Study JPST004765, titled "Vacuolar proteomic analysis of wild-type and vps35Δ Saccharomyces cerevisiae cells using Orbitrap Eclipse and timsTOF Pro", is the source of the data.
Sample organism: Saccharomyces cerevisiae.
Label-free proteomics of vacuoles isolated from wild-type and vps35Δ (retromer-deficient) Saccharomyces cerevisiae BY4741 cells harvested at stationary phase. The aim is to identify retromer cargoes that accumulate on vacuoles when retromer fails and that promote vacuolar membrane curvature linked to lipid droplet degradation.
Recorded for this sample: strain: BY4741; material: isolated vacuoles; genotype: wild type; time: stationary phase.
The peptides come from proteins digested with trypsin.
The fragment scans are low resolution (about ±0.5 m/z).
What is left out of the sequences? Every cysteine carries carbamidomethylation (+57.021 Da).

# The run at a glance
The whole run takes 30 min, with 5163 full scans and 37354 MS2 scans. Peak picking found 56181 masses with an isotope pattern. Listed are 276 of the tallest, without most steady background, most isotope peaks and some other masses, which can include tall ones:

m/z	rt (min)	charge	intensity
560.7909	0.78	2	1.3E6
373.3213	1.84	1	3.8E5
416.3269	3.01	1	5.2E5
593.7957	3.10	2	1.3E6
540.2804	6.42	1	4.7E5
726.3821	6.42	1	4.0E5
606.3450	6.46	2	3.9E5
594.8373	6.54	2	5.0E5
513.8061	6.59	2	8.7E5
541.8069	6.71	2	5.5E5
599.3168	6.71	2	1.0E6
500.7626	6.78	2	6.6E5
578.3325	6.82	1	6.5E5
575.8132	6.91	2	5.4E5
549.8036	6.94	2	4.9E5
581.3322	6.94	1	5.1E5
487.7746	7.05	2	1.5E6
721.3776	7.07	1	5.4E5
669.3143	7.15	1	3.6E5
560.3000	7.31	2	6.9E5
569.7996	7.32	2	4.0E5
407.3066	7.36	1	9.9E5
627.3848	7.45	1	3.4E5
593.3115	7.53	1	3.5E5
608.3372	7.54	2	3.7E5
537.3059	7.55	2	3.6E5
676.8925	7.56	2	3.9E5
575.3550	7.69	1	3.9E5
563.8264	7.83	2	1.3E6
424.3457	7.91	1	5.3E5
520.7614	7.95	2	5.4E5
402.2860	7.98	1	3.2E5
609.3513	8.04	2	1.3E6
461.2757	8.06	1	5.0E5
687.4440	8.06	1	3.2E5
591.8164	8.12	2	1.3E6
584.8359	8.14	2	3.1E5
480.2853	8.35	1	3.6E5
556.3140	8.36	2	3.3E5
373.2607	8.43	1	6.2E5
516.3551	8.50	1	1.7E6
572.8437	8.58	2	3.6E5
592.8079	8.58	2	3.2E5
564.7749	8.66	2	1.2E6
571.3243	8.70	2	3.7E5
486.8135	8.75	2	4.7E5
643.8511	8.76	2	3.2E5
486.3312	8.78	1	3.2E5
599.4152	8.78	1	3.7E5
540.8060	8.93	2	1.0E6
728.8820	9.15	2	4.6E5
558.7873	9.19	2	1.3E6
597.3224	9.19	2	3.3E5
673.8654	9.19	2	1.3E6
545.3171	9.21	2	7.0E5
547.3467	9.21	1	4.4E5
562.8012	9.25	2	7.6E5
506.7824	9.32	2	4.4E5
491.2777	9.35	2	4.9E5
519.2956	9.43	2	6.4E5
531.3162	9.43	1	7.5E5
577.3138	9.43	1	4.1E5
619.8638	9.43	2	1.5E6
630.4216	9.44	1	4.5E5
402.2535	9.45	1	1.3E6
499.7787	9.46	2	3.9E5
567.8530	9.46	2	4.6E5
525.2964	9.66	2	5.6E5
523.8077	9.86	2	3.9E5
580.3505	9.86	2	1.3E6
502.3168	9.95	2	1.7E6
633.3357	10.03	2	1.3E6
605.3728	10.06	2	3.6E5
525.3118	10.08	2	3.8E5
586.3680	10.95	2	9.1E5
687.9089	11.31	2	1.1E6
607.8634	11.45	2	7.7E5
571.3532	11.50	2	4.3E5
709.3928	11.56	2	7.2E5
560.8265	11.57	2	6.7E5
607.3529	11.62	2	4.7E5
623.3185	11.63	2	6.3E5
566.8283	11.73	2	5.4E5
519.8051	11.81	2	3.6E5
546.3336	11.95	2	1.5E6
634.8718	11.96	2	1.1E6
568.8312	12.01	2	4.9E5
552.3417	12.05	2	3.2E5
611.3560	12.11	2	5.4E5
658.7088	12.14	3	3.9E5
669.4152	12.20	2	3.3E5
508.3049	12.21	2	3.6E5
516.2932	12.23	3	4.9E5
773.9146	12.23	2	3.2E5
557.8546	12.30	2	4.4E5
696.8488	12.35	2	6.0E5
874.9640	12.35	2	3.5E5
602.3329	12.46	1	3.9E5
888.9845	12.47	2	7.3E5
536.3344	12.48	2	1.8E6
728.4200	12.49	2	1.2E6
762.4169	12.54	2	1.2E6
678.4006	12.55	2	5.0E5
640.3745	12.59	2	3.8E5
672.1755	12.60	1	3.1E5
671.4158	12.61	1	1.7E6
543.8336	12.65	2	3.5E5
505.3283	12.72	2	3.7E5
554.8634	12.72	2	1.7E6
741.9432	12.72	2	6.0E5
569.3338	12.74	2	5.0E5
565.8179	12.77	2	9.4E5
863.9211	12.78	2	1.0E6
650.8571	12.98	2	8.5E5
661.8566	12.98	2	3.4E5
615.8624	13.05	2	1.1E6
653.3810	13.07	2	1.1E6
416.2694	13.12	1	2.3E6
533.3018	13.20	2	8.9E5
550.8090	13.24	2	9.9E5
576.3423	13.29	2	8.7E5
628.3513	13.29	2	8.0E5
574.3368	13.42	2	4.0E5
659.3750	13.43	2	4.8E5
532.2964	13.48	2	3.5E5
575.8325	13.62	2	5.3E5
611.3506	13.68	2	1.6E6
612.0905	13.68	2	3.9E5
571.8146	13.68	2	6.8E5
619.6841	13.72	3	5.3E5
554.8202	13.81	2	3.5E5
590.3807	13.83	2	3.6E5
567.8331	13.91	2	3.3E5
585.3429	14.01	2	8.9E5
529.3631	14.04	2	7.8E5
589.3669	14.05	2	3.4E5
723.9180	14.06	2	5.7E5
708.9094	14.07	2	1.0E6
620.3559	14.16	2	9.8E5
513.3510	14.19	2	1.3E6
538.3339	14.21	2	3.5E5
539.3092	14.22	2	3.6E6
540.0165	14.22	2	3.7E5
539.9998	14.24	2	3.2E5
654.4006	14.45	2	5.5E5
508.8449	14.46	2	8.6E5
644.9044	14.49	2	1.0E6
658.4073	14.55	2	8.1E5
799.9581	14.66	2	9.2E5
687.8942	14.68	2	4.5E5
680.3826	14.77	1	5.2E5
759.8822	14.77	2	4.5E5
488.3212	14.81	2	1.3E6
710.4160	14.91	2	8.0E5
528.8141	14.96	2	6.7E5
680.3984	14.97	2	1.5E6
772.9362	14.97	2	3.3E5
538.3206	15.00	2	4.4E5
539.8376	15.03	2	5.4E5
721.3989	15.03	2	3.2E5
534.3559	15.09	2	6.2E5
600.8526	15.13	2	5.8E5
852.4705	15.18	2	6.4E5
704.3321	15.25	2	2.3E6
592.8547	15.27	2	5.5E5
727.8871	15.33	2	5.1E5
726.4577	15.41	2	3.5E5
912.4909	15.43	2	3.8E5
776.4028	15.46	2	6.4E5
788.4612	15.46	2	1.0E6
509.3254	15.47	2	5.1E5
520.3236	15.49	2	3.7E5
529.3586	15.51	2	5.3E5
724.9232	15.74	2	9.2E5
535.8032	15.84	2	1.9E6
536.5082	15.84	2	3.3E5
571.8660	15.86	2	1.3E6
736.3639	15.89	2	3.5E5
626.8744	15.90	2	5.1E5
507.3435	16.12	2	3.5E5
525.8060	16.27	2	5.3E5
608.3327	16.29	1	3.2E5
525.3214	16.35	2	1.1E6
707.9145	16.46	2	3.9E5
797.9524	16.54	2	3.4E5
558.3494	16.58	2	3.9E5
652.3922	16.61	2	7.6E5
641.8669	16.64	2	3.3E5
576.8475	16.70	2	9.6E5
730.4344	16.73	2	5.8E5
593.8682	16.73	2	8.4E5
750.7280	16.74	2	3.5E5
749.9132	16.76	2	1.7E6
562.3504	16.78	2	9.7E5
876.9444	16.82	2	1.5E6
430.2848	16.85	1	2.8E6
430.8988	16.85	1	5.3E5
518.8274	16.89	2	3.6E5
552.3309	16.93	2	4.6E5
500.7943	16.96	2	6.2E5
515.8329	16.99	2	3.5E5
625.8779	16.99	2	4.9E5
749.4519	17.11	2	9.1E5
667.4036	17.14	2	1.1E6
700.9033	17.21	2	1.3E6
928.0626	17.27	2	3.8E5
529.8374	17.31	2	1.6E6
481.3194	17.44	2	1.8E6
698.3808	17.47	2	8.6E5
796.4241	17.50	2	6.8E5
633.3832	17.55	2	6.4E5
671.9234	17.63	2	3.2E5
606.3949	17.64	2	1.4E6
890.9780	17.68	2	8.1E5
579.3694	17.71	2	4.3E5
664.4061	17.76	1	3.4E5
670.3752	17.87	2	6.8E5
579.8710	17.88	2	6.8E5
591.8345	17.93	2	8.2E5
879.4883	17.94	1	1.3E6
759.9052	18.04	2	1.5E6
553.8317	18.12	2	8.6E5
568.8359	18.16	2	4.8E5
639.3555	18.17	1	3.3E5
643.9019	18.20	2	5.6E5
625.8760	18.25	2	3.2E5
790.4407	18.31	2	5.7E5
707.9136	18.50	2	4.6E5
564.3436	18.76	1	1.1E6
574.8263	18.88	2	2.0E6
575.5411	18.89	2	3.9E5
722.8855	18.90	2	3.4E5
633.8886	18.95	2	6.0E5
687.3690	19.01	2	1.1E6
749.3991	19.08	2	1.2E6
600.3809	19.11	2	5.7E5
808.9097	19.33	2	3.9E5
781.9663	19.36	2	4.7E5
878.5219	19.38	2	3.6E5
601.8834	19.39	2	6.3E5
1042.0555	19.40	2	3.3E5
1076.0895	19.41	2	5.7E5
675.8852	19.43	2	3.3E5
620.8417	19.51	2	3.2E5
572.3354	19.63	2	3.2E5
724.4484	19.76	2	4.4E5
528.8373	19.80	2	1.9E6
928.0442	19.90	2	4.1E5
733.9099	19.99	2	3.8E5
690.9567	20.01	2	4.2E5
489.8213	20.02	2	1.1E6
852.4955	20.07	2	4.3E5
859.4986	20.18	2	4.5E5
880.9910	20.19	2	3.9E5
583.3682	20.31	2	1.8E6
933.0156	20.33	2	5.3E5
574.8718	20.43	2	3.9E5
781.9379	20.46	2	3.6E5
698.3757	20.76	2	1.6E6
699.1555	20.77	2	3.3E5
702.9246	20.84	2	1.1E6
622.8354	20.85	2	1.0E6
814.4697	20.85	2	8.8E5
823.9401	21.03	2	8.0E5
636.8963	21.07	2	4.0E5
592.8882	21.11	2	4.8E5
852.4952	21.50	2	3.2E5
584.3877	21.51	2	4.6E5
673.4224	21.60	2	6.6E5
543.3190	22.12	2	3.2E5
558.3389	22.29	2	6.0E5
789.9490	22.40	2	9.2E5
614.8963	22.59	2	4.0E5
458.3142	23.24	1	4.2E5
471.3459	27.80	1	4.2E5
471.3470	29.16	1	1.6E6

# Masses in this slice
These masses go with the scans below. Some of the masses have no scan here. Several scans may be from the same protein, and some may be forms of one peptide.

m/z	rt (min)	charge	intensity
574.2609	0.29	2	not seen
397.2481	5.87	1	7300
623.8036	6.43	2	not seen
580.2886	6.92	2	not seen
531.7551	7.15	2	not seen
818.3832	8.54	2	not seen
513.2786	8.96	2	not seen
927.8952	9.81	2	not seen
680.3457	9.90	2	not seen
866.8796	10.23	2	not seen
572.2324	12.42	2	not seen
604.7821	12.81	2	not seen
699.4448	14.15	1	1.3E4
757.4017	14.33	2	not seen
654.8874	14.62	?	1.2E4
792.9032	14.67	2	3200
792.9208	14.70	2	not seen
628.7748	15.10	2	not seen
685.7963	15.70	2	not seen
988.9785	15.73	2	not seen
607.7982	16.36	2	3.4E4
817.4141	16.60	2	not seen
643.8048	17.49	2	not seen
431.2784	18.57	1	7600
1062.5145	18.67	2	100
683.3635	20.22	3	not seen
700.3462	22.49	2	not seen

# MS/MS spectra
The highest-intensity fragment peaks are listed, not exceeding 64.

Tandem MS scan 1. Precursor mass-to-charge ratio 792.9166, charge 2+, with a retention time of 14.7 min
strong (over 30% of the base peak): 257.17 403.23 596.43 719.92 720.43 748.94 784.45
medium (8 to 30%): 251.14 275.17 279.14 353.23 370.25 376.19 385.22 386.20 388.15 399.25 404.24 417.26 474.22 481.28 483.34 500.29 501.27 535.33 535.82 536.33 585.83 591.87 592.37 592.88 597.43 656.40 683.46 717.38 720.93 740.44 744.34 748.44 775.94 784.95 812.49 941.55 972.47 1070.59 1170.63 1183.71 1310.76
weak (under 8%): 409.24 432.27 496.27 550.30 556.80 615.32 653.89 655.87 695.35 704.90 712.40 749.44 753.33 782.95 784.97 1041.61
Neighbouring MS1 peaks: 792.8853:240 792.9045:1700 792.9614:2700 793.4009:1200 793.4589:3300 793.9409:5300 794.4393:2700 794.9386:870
Fragment matches:
275.17,y3 +QGA
403.23,y4 +Q
370.25,b3 +RVN
483.34,b4 +L
596.43,b5 +I
683.46,b6 +S
812.49,b7 +E
941.55,b8 +E
535.33,b9 2+ +Q
591.87,b10 2+ +L
1310.76,b11 +Q
655.87,b11 2+
719.92,b12 2+ +Q
748.44,b13 2+ +G
257.17,y3-H2O
385.22,y4-H2O
972.47,y9-NH3
353.23,b3-NH3
1041.61,a9
597.43,b5 M+1
Candidate: RVNLISEEQLQQGA (99%)
Source protein: ATP-dependent bile acid permease (YBT1, P32386)

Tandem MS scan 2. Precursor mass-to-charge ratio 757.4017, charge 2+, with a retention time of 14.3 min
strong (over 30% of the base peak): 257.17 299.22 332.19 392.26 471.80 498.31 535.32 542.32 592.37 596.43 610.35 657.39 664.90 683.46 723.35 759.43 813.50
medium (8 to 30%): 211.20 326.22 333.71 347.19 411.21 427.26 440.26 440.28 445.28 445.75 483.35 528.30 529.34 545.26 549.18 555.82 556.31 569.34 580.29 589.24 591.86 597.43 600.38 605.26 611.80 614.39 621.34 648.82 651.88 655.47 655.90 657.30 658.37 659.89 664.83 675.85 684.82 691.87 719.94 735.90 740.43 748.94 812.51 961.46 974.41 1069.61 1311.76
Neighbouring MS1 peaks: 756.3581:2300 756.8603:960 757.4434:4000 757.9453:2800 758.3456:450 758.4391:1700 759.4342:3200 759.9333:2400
Relative to scan 1, this peptide measures about 71.03 Da lighter. The peaks in common include scan 1's b4, b5, b6, b7, b9 2+, b10 2+, b11 2+ and b12 2+. Moved by the same mass: scan 1's y4 to 332.19 (y3 here).
Fragment matches:
332.19,y3 +QQG
445.28,y4 +L
483.35,b4
596.43,b5 +I
683.46,b6 +S
812.51,b7 +E
1069.61,b9 +EQ
535.32,b9 2+
591.86,b10 2+ +L
655.90,b11 2+ +Q
719.94,b12 2+ +Q
427.26,y4-H2O
556.31,y5-NH3
655.47,a6
Candidate: RVNLISEEQLQQG (99%)
Source protein: ATP-dependent bile acid permease (YBT1, P32386)

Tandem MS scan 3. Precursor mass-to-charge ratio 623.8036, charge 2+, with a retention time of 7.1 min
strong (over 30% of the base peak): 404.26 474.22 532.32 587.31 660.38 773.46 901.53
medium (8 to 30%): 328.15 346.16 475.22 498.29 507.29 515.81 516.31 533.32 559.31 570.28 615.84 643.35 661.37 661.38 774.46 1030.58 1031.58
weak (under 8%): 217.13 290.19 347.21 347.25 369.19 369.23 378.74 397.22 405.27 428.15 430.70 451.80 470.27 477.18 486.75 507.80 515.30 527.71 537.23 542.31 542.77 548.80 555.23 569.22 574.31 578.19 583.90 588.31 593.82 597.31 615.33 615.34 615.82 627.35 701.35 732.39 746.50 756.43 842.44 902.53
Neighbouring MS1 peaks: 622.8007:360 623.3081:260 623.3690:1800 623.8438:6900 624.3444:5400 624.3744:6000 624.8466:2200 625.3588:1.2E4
Fragment matches:
347.21,y3 +ATR
404.26,y4 +G
532.32,y5 +Q
660.38,y6 +Q
773.46,y7 +L
901.53,y8 +Q
1030.58,y9 +E
515.81,y9 2+
217.13,b2 +SE
346.16,b3 +E
474.22,b4 +Q
587.31,b5 +L
515.30,y5-NH3
643.35,y6-NH3
756.43,y7-NH3
328.15,b3-H2O
569.22,b5-H2O
570.28,b5-NH3
559.31,a5
405.27,y4 M+1
475.22,b4 M+1
533.32,y5 M+1
588.31,b5 M+1
661.37,y6 M+1
774.46,y7 M+1
902.53,y8 M+1
1031.58,y9 M+1
Candidate: SEEQLQQGATR (99%)
Source protein: ATP-dependent bile acid permease (YBT1, P32386)

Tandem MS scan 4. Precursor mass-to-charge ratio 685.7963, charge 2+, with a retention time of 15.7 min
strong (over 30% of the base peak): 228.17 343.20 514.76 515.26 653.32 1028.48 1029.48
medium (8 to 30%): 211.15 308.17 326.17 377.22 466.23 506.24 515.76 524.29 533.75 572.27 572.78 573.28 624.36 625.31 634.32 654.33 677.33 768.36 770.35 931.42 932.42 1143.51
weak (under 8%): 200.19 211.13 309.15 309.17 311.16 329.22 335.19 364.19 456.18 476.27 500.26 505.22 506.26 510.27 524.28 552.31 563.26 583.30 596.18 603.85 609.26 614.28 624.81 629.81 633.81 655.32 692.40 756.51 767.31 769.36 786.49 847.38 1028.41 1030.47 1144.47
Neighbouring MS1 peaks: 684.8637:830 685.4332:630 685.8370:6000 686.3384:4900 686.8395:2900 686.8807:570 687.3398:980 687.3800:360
Fragment matches:
377.22,y3 +SDR
524.29,y4 +F
653.32,y5 +E
768.36,y6 +D
931.42,y7 +Y
466.23,y7 2+
1028.48,y8 +P
514.76,y8 2+
1143.51,y9 +D
572.27,y9 2+
228.17,b2 +NL
343.20,b3 +D
847.38,b7
506.24,y4-H2O
211.15,b2-NH3
326.17,b3-NH3
200.19,a2
654.33,y5 M+1
769.36,y6 M+1
932.42,y7 M+1
1029.48,y8 M+1
1144.47,y9 M+1
Candidate: NLDPYDEFSDR (99%)
Source protein: ATP-dependent bile acid permease (YBT1, P32386)

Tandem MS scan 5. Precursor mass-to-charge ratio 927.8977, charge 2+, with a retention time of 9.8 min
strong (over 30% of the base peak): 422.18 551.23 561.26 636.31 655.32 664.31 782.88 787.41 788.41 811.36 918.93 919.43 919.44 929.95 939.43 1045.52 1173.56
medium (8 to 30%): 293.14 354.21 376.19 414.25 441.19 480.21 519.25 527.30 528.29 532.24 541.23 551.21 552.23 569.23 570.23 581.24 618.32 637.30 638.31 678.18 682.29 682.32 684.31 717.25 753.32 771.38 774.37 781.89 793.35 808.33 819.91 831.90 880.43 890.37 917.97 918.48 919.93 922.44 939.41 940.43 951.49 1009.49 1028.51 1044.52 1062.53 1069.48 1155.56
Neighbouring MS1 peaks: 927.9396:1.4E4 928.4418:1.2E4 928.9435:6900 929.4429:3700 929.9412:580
Fragment matches:
527.30,y4
787.41,y6 +PY
1044.52,y8 +QE
1173.56,y9 +E
781.89,y12 2+ +M(+15.99)EI
293.14,b2 +EY
569.23,b4 +M(+15.99)E
682.32,b5 +I
811.36,b6 +E
939.43,b7 +Q
1155.56,y9-H2O
422.18,b3-H2O
551.23,b4-H2O
664.31,b5-H2O
793.35,b6-H2O
922.44,b7-NH3
541.23,a4
918.93,parent-H2O 2+
552.23,b4-H2O M+1
940.43,b7 M+1
Candidate: EYM(+15.99)EIEQEPYNEHK (99%)
Source protein: ATP-dependent bile acid permease (YBT1, P32386)

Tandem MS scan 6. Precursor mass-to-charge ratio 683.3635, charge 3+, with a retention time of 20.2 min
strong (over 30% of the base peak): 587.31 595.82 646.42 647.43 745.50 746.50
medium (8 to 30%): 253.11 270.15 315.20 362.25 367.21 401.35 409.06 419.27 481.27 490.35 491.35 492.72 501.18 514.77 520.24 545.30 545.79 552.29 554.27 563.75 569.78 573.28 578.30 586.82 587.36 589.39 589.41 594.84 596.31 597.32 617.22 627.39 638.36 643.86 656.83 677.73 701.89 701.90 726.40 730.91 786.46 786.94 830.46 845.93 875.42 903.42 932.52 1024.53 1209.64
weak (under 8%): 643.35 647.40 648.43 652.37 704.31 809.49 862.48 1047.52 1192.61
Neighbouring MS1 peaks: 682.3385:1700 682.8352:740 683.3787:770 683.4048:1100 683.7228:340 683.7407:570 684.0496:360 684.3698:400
Fragment matches:
490.35,y4
589.39,y5 +V
646.42,y6 +G
745.50,y7 +V
726.40,b6
595.82,b10 2+
652.37,b11 2+ +L
701.90,b12 2+ +V
830.46,b15 2+ +GVT
586.82,b10-H2O 2+
643.35,b11-H2O 2+
270.15,a3 or y2-H2O
545.30,b9 2+ or y10 2+
932.52,y16 2+ or a8
677.73,parent-H2O 3+
647.40,y6 M+1
Candidate: SPIYQHFSETLVGVTTIR (99%)
Source protein: ATP-dependent bile acid permease (YBT1, P32386)

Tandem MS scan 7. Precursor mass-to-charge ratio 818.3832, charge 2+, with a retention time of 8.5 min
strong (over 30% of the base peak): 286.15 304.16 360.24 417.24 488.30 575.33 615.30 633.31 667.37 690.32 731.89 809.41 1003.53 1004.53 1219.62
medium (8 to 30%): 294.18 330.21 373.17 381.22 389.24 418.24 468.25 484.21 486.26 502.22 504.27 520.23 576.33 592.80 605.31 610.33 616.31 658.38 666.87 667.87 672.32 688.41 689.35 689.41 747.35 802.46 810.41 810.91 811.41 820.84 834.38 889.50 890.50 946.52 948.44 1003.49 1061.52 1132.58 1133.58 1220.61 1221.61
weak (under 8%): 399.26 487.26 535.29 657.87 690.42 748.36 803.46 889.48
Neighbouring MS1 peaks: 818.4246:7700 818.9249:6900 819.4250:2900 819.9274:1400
Fragment matches:
360.24,y3 +GQR
488.30,y4 +Q
575.33,y5 +S
688.41,y6 +L
802.46,y7 +N
889.50,y8 +S
946.52,y9 +G
1003.53,y10 +G
502.22,y10 2+
1132.58,y11 +E
1219.62,y12 +S
610.33,y12 2+
666.87,y13 2+ +I
304.16,b3 +SSE
417.24,b4 +I
504.27,b5 +S
633.31,b6 +E
690.32,b7 +G
747.35,b8 +G
834.38,b9 +S
948.44,b10 +N
1061.52,b11 +L
657.87,y13-H2O 2+
286.15,b3-H2O
399.26,b4-H2O
486.26,b5-H2O
615.30,b6-H2O
672.32,b7-H2O
389.24,a4
605.31,a6
809.41,parent-H2O 2+
418.24,b4 M+1
576.33,y5 M+1
616.31,b6-H2O M+1
689.35,y6 M+1
803.46,y7 M+1
1004.53,y10 M+1
1220.61,y12 M+1
Candidate: SSEISEGGSNLSQGQR (99%)
Source protein: ATP-dependent bile acid permease (YBT1, P32386)

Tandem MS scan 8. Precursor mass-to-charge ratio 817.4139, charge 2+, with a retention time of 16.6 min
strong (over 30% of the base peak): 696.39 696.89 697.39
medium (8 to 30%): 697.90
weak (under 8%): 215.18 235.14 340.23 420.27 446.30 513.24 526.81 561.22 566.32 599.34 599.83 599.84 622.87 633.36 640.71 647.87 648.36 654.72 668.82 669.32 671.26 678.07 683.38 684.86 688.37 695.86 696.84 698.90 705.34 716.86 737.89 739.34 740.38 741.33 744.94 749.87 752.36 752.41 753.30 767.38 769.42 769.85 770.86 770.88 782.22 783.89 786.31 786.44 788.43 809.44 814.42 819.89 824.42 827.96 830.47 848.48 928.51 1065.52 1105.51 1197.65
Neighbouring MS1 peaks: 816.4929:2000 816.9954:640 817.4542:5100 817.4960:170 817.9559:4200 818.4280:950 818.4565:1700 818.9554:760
Fragment matches:
446.30,y4
561.22,y5 +D
786.44,y7 +PQ
1197.65,y10 +PQW
647.87,y11 2+ +P
696.39,y12 2+ +P
769.42,y7-NH3
420.27,b4-NH3
215.18,a2
Candidate: EIPPPQWPQDGKIE (99%)
Source protein: ATP-dependent bile acid permease (YBT1, P32386)

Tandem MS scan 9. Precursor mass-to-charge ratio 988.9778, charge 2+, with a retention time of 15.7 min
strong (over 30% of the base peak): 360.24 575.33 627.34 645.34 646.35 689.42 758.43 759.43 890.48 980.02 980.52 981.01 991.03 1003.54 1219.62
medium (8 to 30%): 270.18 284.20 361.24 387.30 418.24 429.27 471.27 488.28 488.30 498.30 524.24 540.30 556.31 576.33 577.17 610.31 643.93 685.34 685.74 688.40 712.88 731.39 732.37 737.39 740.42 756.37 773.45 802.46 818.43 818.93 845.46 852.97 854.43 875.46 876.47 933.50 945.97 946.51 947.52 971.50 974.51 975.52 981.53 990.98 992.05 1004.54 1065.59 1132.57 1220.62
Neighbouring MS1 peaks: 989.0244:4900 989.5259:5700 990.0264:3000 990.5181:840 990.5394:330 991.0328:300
Compared with scan 7, the neutral mass is about 341.19 Da heavier. Recurring here: that scan's y5, y6, y7, y9, y10, y11, y12 and y12 2+. Shifted by that mass: that scan's b3 to 645.34 (b6 here), b4 to 758.43 (b7 here), b5 to 845.46 (b8 here), b6 to 974.51 (b9 here).
Fragment matches:
360.24,y3 +GQR
488.30,y4 +Q
575.33,y5 +S
688.40,y6 +L
802.46,y7 +N
946.51,y9 +GS
1003.54,y10 +G
1132.57,y11 +E
1219.62,y12 +S
610.31,y12 2+
731.39,y14 2+ +EI
818.43,y16 2+ +SS
429.27,b4
645.34,b6 +SE
758.43,b7 +I
845.46,b8 +S
974.51,b9 +E
471.27,y4-NH3
498.30,b5-H2O
627.34,b6-H2O
740.42,b7-H2O
980.02,parent-H2O 2+
576.33,y5 M+1
646.35,b6 M+1
759.43,b7 M+1
975.52,b9 M+1
1004.54,y10 M+1
1220.62,y12 M+1
Candidate: LDLSSEISEGGSNLSQGQR (99%)
Source protein: ATP-dependent bile acid permease (YBT1, P32386)

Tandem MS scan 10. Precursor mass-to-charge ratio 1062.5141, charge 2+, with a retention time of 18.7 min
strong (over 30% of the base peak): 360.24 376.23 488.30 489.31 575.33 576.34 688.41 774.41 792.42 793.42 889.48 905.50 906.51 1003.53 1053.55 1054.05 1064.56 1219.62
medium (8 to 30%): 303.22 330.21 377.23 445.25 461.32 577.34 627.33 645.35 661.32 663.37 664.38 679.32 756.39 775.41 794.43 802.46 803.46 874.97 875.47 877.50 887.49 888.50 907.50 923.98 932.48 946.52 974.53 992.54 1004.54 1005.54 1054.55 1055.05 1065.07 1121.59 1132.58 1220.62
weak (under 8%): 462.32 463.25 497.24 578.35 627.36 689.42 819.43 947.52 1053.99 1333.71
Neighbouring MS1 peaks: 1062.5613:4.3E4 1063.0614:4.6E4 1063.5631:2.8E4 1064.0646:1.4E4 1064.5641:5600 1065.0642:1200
Compared with scan 9, the neutral mass is about 147.07 Da heavier. Shared peaks include that scan's y4, y5, y6, y7, y9, y10, y11 and y12. Moved by the same mass: that scan's b6 to 792.42 (b7 here), b7 to 905.50 (b8 here), b8 to 992.54 (b9 here), b9 to 1121.59 (b10 here).
Fragment matches:
303.22,y2 +QR
360.24,y3 +G
488.30,y4 +Q
575.33,y5 +S
688.41,y6 +L
802.46,y7 +N
889.48,y8 +S
946.52,y9 +G
1003.53,y10 +G
1132.58,y11 +E
1219.62,y12 +S
874.97,y17 2+
932.48,y18 2+ +D
376.23,b3 +FLD
663.37,b6 +LSS
792.42,b7 +E
905.50,b8 +I
992.54,b9 +S
1121.59,b10 +E
645.35,b6-H2O
774.41,b7-H2O
887.49,b8-H2O
974.53,b9-H2O
461.32,a4
877.50,a8
1053.55,parent-H2O 2+
377.23,b3 M+1
664.38,b6 M+1
689.42,y6 M+1
775.41,b7-H2O M+1
793.42,b7 M+1
888.50,b8-H2O M+1
906.51,b8 M+1
947.52,y9 M+1
1004.54,y10 M+1
1220.62,y12 M+1
Candidate: FLDLSSEISEGGSNLSQGQR (99%)
Source protein: ATP-dependent bile acid permease (YBT1, P32386)

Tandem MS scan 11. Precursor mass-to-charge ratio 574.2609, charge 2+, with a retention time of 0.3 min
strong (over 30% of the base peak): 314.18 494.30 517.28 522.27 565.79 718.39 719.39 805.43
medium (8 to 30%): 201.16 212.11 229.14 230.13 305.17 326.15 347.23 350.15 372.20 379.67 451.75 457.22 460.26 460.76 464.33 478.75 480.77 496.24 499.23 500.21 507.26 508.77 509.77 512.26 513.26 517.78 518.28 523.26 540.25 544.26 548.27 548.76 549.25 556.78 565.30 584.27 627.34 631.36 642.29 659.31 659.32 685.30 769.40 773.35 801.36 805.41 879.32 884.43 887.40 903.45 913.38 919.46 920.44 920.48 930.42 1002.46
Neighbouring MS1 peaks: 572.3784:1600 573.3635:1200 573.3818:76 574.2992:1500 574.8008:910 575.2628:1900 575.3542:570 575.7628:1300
Fragment matches:
347.23,y3 +EAK
494.30,y4 +F
631.36,y5 +H
718.39,y6 +S
805.43,y7 +S
919.46,y8 +N
460.26,y8 2+
229.14,b2 +NN
517.28,b5 +NSS
801.36,b7 +HF
930.42,b8 +E
212.11,b2-NH3
326.15,b3-NH3
499.23,b5-H2O
500.21,b5-NH3
913.38,b8-NH3
201.16,a2 or y2-NH3
565.30,parent-H2O 2+
920.44,y8 M+1
Candidate: NNNSSHFEAK (99%)
Source protein: ATP-dependent bile acid permease (YBT1, P32386)

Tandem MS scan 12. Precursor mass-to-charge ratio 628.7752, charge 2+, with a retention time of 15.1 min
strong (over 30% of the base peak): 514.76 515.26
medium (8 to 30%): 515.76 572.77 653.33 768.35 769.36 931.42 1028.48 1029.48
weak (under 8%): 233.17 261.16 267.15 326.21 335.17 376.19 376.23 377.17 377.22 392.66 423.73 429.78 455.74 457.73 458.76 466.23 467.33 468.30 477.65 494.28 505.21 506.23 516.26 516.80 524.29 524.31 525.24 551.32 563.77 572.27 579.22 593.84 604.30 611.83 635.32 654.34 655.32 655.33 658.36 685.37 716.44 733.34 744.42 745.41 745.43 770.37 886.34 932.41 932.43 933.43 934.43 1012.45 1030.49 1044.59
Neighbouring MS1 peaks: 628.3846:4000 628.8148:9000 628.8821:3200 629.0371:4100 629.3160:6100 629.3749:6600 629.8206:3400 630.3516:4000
Compared with scan 4, the neutral mass is about 114.04 Da lighter. Shared peaks include scan 4's y3, y4, y5, y6, y7, y8, y8 2+ and y9 2+. Shifted by that mass: scan 4's b7 to 733.34 (b6 here).
Fragment matches:
377.22,y3 +SDR
524.29,y4 +F
653.33,y5 +E
768.35,y6 +D
931.42,y7 +Y
1028.48,y8 +P
514.76,y8 2+
572.27,y9 2+ +D
604.30,b5
733.34,b6 +E
635.32,y5-H2O
654.34,y5 M+1
769.36,y6 M+1
932.41,y7 M+1
Candidate: LDPYDEFSDR (99%)
Source protein: ATP-dependent bile acid permease (YBT1, P32386)

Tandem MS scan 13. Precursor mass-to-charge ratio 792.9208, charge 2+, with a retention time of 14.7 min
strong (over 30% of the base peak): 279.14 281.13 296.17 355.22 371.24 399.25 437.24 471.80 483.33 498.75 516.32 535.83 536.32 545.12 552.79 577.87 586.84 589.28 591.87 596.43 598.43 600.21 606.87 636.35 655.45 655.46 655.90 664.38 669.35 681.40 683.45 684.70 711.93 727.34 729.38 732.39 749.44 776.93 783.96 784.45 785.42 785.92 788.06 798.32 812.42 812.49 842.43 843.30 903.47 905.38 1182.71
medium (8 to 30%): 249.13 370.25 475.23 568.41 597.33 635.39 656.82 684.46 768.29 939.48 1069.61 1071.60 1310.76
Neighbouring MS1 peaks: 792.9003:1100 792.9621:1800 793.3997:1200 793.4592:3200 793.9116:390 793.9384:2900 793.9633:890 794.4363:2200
Same precursor as scan 1 and at about the same time. Shared peaks include scan 1's b3, b4, b5, b6, b7 and b11.
Fragment matches:
516.32,y5
370.25,b3 +RVN
483.33,b4 +L
596.43,b5 +I
683.45,b6 +S
812.49,b7 +E
1069.61,b9 +EQ
1182.71,b10 +L
1310.76,b11 +Q
568.41,a5
783.96,parent-H2O 2+
597.33,b5 M+1
684.46,b6 M+1
Candidate: RVNLISEEQLQQGA (98%)
Source protein: ATP-dependent bile acid permease (YBT1, P32386)

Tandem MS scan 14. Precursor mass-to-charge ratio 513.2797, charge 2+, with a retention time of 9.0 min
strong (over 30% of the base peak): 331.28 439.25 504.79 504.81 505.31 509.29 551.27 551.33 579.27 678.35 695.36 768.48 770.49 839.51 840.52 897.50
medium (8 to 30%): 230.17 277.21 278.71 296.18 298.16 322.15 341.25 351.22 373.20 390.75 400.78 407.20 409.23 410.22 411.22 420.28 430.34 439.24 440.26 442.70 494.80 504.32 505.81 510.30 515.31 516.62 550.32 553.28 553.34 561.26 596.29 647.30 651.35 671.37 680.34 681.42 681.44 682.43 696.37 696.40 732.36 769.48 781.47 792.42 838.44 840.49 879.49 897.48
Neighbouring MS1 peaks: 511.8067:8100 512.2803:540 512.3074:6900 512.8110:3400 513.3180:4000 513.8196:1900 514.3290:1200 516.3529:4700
Fragment matches:
331.28,y3 +IAK
430.34,y4 +V
681.44,y6 +HN
341.25,y6 2+
768.48,y7 +S
839.51,y8 +A
420.28,y8 2+
596.29,b5
695.36,b6 +V
879.49,b8 +IA
579.27,b5-NH3
678.35,b6-NH3
230.17,a2
504.32,parent-H2O 2+
696.37,b6 M+1
769.48,y7 M+1
840.49,y8 M+1
Candidate: WASHNVIAK (98%)
Source protein: ATP-dependent bile acid permease (YBT1, P32386)

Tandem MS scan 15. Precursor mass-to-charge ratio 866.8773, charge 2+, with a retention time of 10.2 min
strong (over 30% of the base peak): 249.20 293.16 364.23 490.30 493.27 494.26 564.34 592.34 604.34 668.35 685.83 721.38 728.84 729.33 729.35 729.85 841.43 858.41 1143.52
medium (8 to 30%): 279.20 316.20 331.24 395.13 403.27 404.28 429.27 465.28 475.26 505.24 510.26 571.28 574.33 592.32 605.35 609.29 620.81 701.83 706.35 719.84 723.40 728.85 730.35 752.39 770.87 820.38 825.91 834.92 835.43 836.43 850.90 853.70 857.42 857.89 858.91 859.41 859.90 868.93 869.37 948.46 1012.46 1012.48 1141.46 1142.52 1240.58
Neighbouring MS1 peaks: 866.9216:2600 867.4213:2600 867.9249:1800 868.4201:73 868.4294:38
Fragment matches:
403.27,y3 +VER
490.30,y4 +S
604.34,y5 +N
1012.48,y8 +M(+15.99)NM(+15.99)
1141.46,y9 +E
571.28,y9 2+
1240.58,y10 +V
620.81,y10 2+
728.84,y12 2+ +SE
364.23,b3 +LYS
493.27,b4 +E
592.34,b5 +V
721.38,b6 +E
475.26,b4-H2O
574.33,b5-H2O
249.20,a2
465.28,a4
564.34,a5
857.89,parent-H2O 2+
605.35,y5 M+1
Candidate: LYSEVEM(+15.99)NM(+15.99)NSVER (99%)
Source protein: ATP-dependent bile acid permease (YBT1, P32386)

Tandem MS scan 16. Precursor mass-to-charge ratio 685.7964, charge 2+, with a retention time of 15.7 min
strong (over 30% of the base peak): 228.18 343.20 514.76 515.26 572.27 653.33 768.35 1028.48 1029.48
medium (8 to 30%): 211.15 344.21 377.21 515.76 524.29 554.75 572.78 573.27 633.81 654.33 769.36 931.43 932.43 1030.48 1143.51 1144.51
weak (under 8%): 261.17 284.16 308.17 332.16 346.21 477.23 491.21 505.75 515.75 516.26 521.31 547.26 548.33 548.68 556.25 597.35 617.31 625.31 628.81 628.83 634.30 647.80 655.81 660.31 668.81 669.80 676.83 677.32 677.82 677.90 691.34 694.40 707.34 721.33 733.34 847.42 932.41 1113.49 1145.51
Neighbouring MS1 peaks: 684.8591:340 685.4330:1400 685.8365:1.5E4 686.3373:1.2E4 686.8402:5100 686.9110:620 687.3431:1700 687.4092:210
The same precursor as scan 4 and at about the same time. Recurring here: scan 4's y4, y5, y6, y7, y8, y8 2+, y9 and y9 2+.
Fragment matches:
377.21,y3 +SDR
524.29,y4 +F
653.33,y5 +E
768.35,y6 +D
931.43,y7 +Y
1028.48,y8 +P
514.76,y8 2+
1143.51,y9 +D
572.27,y9 2+
628.83,y10 2+ +L
228.18,b2 +NL
343.20,b3 +D
847.42,b7
211.15,b2-NH3
676.83,parent-H2O 2+
654.33,y5 M+1
769.36,y6 M+1
932.41,y7 M+1
1029.48,y8 M+1
Candidate: NLDPYDEFSDR (99%)
Source protein: ATP-dependent bile acid permease (YBT1, P32386)

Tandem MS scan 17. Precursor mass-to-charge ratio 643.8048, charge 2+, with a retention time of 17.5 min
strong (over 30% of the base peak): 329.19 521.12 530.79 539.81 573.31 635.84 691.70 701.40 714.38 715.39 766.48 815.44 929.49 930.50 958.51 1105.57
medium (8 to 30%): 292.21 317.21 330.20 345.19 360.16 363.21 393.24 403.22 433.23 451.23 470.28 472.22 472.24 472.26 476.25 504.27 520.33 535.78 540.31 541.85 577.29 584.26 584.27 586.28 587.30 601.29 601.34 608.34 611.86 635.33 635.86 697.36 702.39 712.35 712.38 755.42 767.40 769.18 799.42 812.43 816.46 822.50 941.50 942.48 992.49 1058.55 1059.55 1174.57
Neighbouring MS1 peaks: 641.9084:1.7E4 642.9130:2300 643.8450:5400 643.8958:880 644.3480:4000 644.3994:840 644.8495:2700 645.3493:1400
Fragment matches:
329.19,y2 +FY
476.25,y3 +F
573.31,y4 +P
701.40,y5 +K
815.44,y6 +N
929.49,y7 +N
1058.55,y8 +E
472.24,b4
586.28,b5 +N
714.38,b6 +K
958.51,b8 +PF
1105.57,b9 +F
697.36,b6-NH3
941.50,b8-NH3
702.39,y5 M+1
715.39,b6 M+1
816.46,y6 M+1
930.50,y7 M+1
1059.55,y8 M+1
Candidate: IDENNKPFFY (99%)
Source protein: ATP-dependent bile acid permease (YBT1, P32386)

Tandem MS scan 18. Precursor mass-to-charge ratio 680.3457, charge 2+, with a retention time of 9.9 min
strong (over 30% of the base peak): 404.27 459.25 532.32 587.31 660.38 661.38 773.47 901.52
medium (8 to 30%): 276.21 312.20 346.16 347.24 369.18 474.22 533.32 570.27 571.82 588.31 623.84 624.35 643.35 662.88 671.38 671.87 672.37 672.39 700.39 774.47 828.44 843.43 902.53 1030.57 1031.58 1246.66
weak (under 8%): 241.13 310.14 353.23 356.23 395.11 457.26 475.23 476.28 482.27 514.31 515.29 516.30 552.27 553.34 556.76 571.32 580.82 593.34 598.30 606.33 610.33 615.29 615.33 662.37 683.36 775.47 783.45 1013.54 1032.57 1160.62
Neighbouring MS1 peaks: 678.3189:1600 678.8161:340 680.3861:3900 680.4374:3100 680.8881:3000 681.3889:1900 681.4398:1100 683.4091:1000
Compared with scan 3, the neutral mass is about 113.08 Da heavier. Recurring here: scan 3's y3, y4, y5, y6, y7, y8 and y9. Shifted by that mass: that scan's b3 to 459.25 (b4 here), b4 to 587.31 (b5 here), b5 to 700.39 (b6 here).
Fragment matches:
276.21,y2 +TR
347.24,y3 +A
404.27,y4 +G
532.32,y5 +Q
660.38,y6 +Q
773.47,y7 +L
901.52,y8 +Q
1030.57,y9 +E
1246.66,y11 +SE
623.84,y11 2+
459.25,b4
587.31,b5 +Q
700.39,b6 +L
828.44,b7 +Q
514.31,y5-H2O
643.35,y6-NH3
312.20,b3-H2O
570.27,b5-NH3
683.36,b6-NH3
671.38,parent-H2O 2+
533.32,y5 M+1
588.31,b5 M+1
661.38,y6 M+1
774.47,y7 M+1
Candidate: ISEEQLQQGATR (99%)
Source protein: ATP-dependent bile acid permease (YBT1, P32386)

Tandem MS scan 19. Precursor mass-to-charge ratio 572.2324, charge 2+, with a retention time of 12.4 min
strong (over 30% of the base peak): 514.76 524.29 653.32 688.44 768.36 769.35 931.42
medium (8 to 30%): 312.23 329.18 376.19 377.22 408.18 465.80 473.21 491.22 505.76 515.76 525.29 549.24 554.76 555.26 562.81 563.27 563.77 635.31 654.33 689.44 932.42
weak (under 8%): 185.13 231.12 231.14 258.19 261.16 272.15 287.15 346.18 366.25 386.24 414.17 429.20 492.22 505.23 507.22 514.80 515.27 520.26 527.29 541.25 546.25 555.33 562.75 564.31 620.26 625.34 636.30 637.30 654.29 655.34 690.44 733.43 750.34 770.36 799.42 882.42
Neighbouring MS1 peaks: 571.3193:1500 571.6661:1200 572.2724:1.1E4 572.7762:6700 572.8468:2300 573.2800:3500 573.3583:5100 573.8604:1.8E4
Against scan 12, this peptide measures about 113.09 Da lighter. Shared peaks include that scan's y3, y4, y5, y6, y7 and y8 2+. Moved by the same mass: that scan's b5 to 491.22 (b4 here), b6 to 620.26 (b5 here).
Fragment matches:
377.22,y3 +SDR
524.29,y4 +F
653.32,y5 +E
768.36,y6 +D
931.42,y7 +Y
514.76,y8 2+ +P
376.19,b3 +DPY
491.22,b4 +D
620.26,b5 +E
272.15,y2-H2O
507.22,y4-NH3
635.31,y5-H2O
505.76,y8-H2O 2+
473.21,b4-H2O
185.13,a2
563.27,parent-H2O 2+
492.22,b4 M+1
525.29,y4 M+1
654.29,y5 M+1
769.35,y6 M+1
932.42,y7 M+1
Candidate: DPYDEFSDR (99%)
Source protein: ATP-dependent bile acid permease (YBT1, P32386)

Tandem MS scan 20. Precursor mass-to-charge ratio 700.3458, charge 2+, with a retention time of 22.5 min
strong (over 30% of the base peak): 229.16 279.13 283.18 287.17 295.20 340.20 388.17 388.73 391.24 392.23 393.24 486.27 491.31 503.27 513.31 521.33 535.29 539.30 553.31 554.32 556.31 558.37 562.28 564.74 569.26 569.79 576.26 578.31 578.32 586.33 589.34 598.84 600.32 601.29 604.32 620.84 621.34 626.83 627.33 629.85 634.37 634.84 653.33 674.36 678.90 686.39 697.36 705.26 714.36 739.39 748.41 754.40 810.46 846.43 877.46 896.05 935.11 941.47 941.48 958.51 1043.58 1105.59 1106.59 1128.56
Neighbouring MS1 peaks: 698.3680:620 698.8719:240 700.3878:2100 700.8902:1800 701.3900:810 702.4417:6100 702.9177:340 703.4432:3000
Relative to scan 17, this peptide measures about 113.08 Da heavier. The peaks in common include scan 17's b6, b8 and b9. Shifted by that mass: scan 17's y3 to 589.34 (y4 here), y4 to 686.39 (y5 here).
Fragment matches:
295.20,y2 +YL
589.34,y4 +FF
686.39,y5 +P
229.16,b2 +ID
714.36,b6
958.51,b8 +PF
1105.59,b9 +F
340.20,b3-H2O
586.33,b5 or y9 2+
Candidate: IDENNKPFFYL (99%)
Source protein: ATP-dependent bile acid permease (YBT1, P32386)

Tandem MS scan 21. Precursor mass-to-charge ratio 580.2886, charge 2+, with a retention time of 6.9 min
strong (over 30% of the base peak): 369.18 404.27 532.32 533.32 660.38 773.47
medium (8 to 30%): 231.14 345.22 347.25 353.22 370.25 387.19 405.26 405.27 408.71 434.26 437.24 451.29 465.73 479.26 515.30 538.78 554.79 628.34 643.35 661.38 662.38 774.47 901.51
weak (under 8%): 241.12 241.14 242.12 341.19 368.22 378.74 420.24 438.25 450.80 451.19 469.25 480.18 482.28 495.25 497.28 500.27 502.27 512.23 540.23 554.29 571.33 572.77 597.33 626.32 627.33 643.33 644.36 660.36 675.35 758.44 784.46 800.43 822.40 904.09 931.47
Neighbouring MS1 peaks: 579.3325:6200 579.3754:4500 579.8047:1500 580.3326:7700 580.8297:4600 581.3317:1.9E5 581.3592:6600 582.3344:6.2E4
Against scan 3, the neutral mass is about 87.03 Da lighter. Recurring here: scan 3's y3, y4, y5, y6, y7 and y8. Moved by the same mass: scan 3's b4 to 387.19 (b3 here), b5 to 500.27 (b4 here).
Fragment matches:
347.25,y3 +ATR
404.27,y4 +G
532.32,y5 +Q
660.38,y6 +Q
773.47,y7 +L
901.51,y8 +Q
451.29,y8 2+
387.19,b3 +EEQ
500.27,b4 +L
628.34,b5 +Q
515.30,y5-NH3
643.35,y6-NH3
241.12,b2-H2O
369.18,b3-H2O
482.28,b4-H2O
231.14,a2
571.33,parent-H2O 2+
405.26,y4 M+1
533.32,y5 M+1
661.38,y6 M+1
774.47,y7 M+1
Candidate: EEQLQQGATR (99%)
Source protein: ATP-dependent bile acid permease (YBT1, P32386)

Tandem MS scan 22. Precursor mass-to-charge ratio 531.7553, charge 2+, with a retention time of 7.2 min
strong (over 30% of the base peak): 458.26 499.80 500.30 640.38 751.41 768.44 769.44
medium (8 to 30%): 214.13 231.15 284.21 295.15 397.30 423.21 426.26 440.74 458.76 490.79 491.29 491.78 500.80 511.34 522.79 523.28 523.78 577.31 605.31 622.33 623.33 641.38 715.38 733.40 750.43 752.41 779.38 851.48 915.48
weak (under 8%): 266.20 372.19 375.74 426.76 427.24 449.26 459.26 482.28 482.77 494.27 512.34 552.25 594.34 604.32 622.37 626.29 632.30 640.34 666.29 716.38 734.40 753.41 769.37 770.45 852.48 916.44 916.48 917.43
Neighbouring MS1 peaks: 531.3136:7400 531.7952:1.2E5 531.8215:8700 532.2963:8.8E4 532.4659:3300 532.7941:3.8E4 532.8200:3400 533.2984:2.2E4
Fragment matches:
284.21,y2 +HK
397.30,y3 +L
511.34,y4 +N
640.38,y5 +E
768.44,y6 +Q
915.48,y7 +M(+15.99)
458.26,y7 2+
295.15,b2 +FM(+15.99)
423.21,b3 +Q
552.25,b4 +E
666.29,b5 +N
779.38,b6 +L
916.48,b7 +H
266.20,y2-H2O
494.27,y4-NH3
622.33,y5-H2O
750.43,y6-H2O
751.41,y6-NH3 or a6
522.79,parent-H2O 2+
512.34,y4 M+1
641.38,y5 M+1
769.37,y6 M+1
Candidate: FM(+15.99)QENLHK (99%)
Source protein: ATP-dependent bile acid permease (YBT1, P32386)

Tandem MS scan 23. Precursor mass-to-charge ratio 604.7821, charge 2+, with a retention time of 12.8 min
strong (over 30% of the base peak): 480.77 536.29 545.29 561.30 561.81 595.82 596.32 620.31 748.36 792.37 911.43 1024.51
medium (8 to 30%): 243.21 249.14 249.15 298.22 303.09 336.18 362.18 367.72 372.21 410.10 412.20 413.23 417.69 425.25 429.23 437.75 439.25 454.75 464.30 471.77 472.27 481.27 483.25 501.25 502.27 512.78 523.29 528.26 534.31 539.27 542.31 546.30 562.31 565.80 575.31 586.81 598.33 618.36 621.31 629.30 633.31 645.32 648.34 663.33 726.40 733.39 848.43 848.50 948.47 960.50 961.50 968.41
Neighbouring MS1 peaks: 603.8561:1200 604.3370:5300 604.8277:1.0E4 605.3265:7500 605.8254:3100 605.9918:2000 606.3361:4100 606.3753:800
Fragment matches:
249.15,y2 +ET
336.18,y3 +S
483.25,y4 +F
620.31,y5 +H
748.36,y6 +Q
911.43,y7 +Y
1024.51,y8 +I
512.78,y8 2+
561.30,y9 2+ +P
298.22,b3 +SPI
726.40,b6 +YQH
960.50,b8 +FS
480.77,b8 2+
545.29,b9 2+ +E
595.82,parent-H2O 2+
621.31,y5 M+1
Candidate: SPIYQHFSET (99%)
Source protein: ATP-dependent bile acid permease (YBT1, P32386)

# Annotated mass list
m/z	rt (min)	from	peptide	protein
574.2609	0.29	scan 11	NNNSSHFEAK	YBT1
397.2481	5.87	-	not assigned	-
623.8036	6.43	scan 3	SEEQLQQGATR	YBT1
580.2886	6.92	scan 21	EEQLQQGATR	YBT1
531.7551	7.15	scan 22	FM(+15.99)QENLHK	YBT1
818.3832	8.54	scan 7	SSEISEGGSNLSQGQR	YBT1
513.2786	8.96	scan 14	WASHNVIAK	YBT1
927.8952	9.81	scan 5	EYM(+15.99)EIEQEPYNEHK	YBT1
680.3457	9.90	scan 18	ISEEQLQQGATR	YBT1
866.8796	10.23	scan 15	LYSEVEM(+15.99)NM(+15.99)NSVER	YBT1
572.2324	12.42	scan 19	DPYDEFSDR	YBT1
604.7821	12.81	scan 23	SPIYQHFSET	YBT1
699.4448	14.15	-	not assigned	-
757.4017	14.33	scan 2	RVNLISEEQLQQG	YBT1
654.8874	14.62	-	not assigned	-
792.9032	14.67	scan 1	RVNLISEEQLQQGA	YBT1
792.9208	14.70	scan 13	RVNLISEEQLQQGA	YBT1
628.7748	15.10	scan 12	LDPYDEFSDR	YBT1
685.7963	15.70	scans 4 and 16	NLDPYDEFSDR	YBT1
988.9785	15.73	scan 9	LDLSSEISEGGSNLSQGQR	YBT1
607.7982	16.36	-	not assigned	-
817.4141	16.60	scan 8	EIPPPQWPQDGKIE	YBT1
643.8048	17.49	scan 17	IDENNKPFFY	YBT1
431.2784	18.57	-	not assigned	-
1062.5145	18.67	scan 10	FLDLSSEISEGGSNLSQGQR	YBT1
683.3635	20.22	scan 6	SPIYQHFSETLVGVTTIR	YBT1
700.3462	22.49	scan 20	IDENNKPFFYL	YBT1

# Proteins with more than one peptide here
- Scans 1, 2, 3, 4, 5, 6, 7, 8, 9, 10, 11, 12, 13, 14, 15, 16, 17, 18, 19, 20, 21, 22 and 23: 21 peptides of ATP-dependent bile acid permease (YBT1, P32386). These scans cover residues 970-979, 1050-1058, 1238-1255, 1263-1281, 1339-1352, 1355-1382, 1475-1485, 1493-1508 and 1525-1544 of its 1661 residues.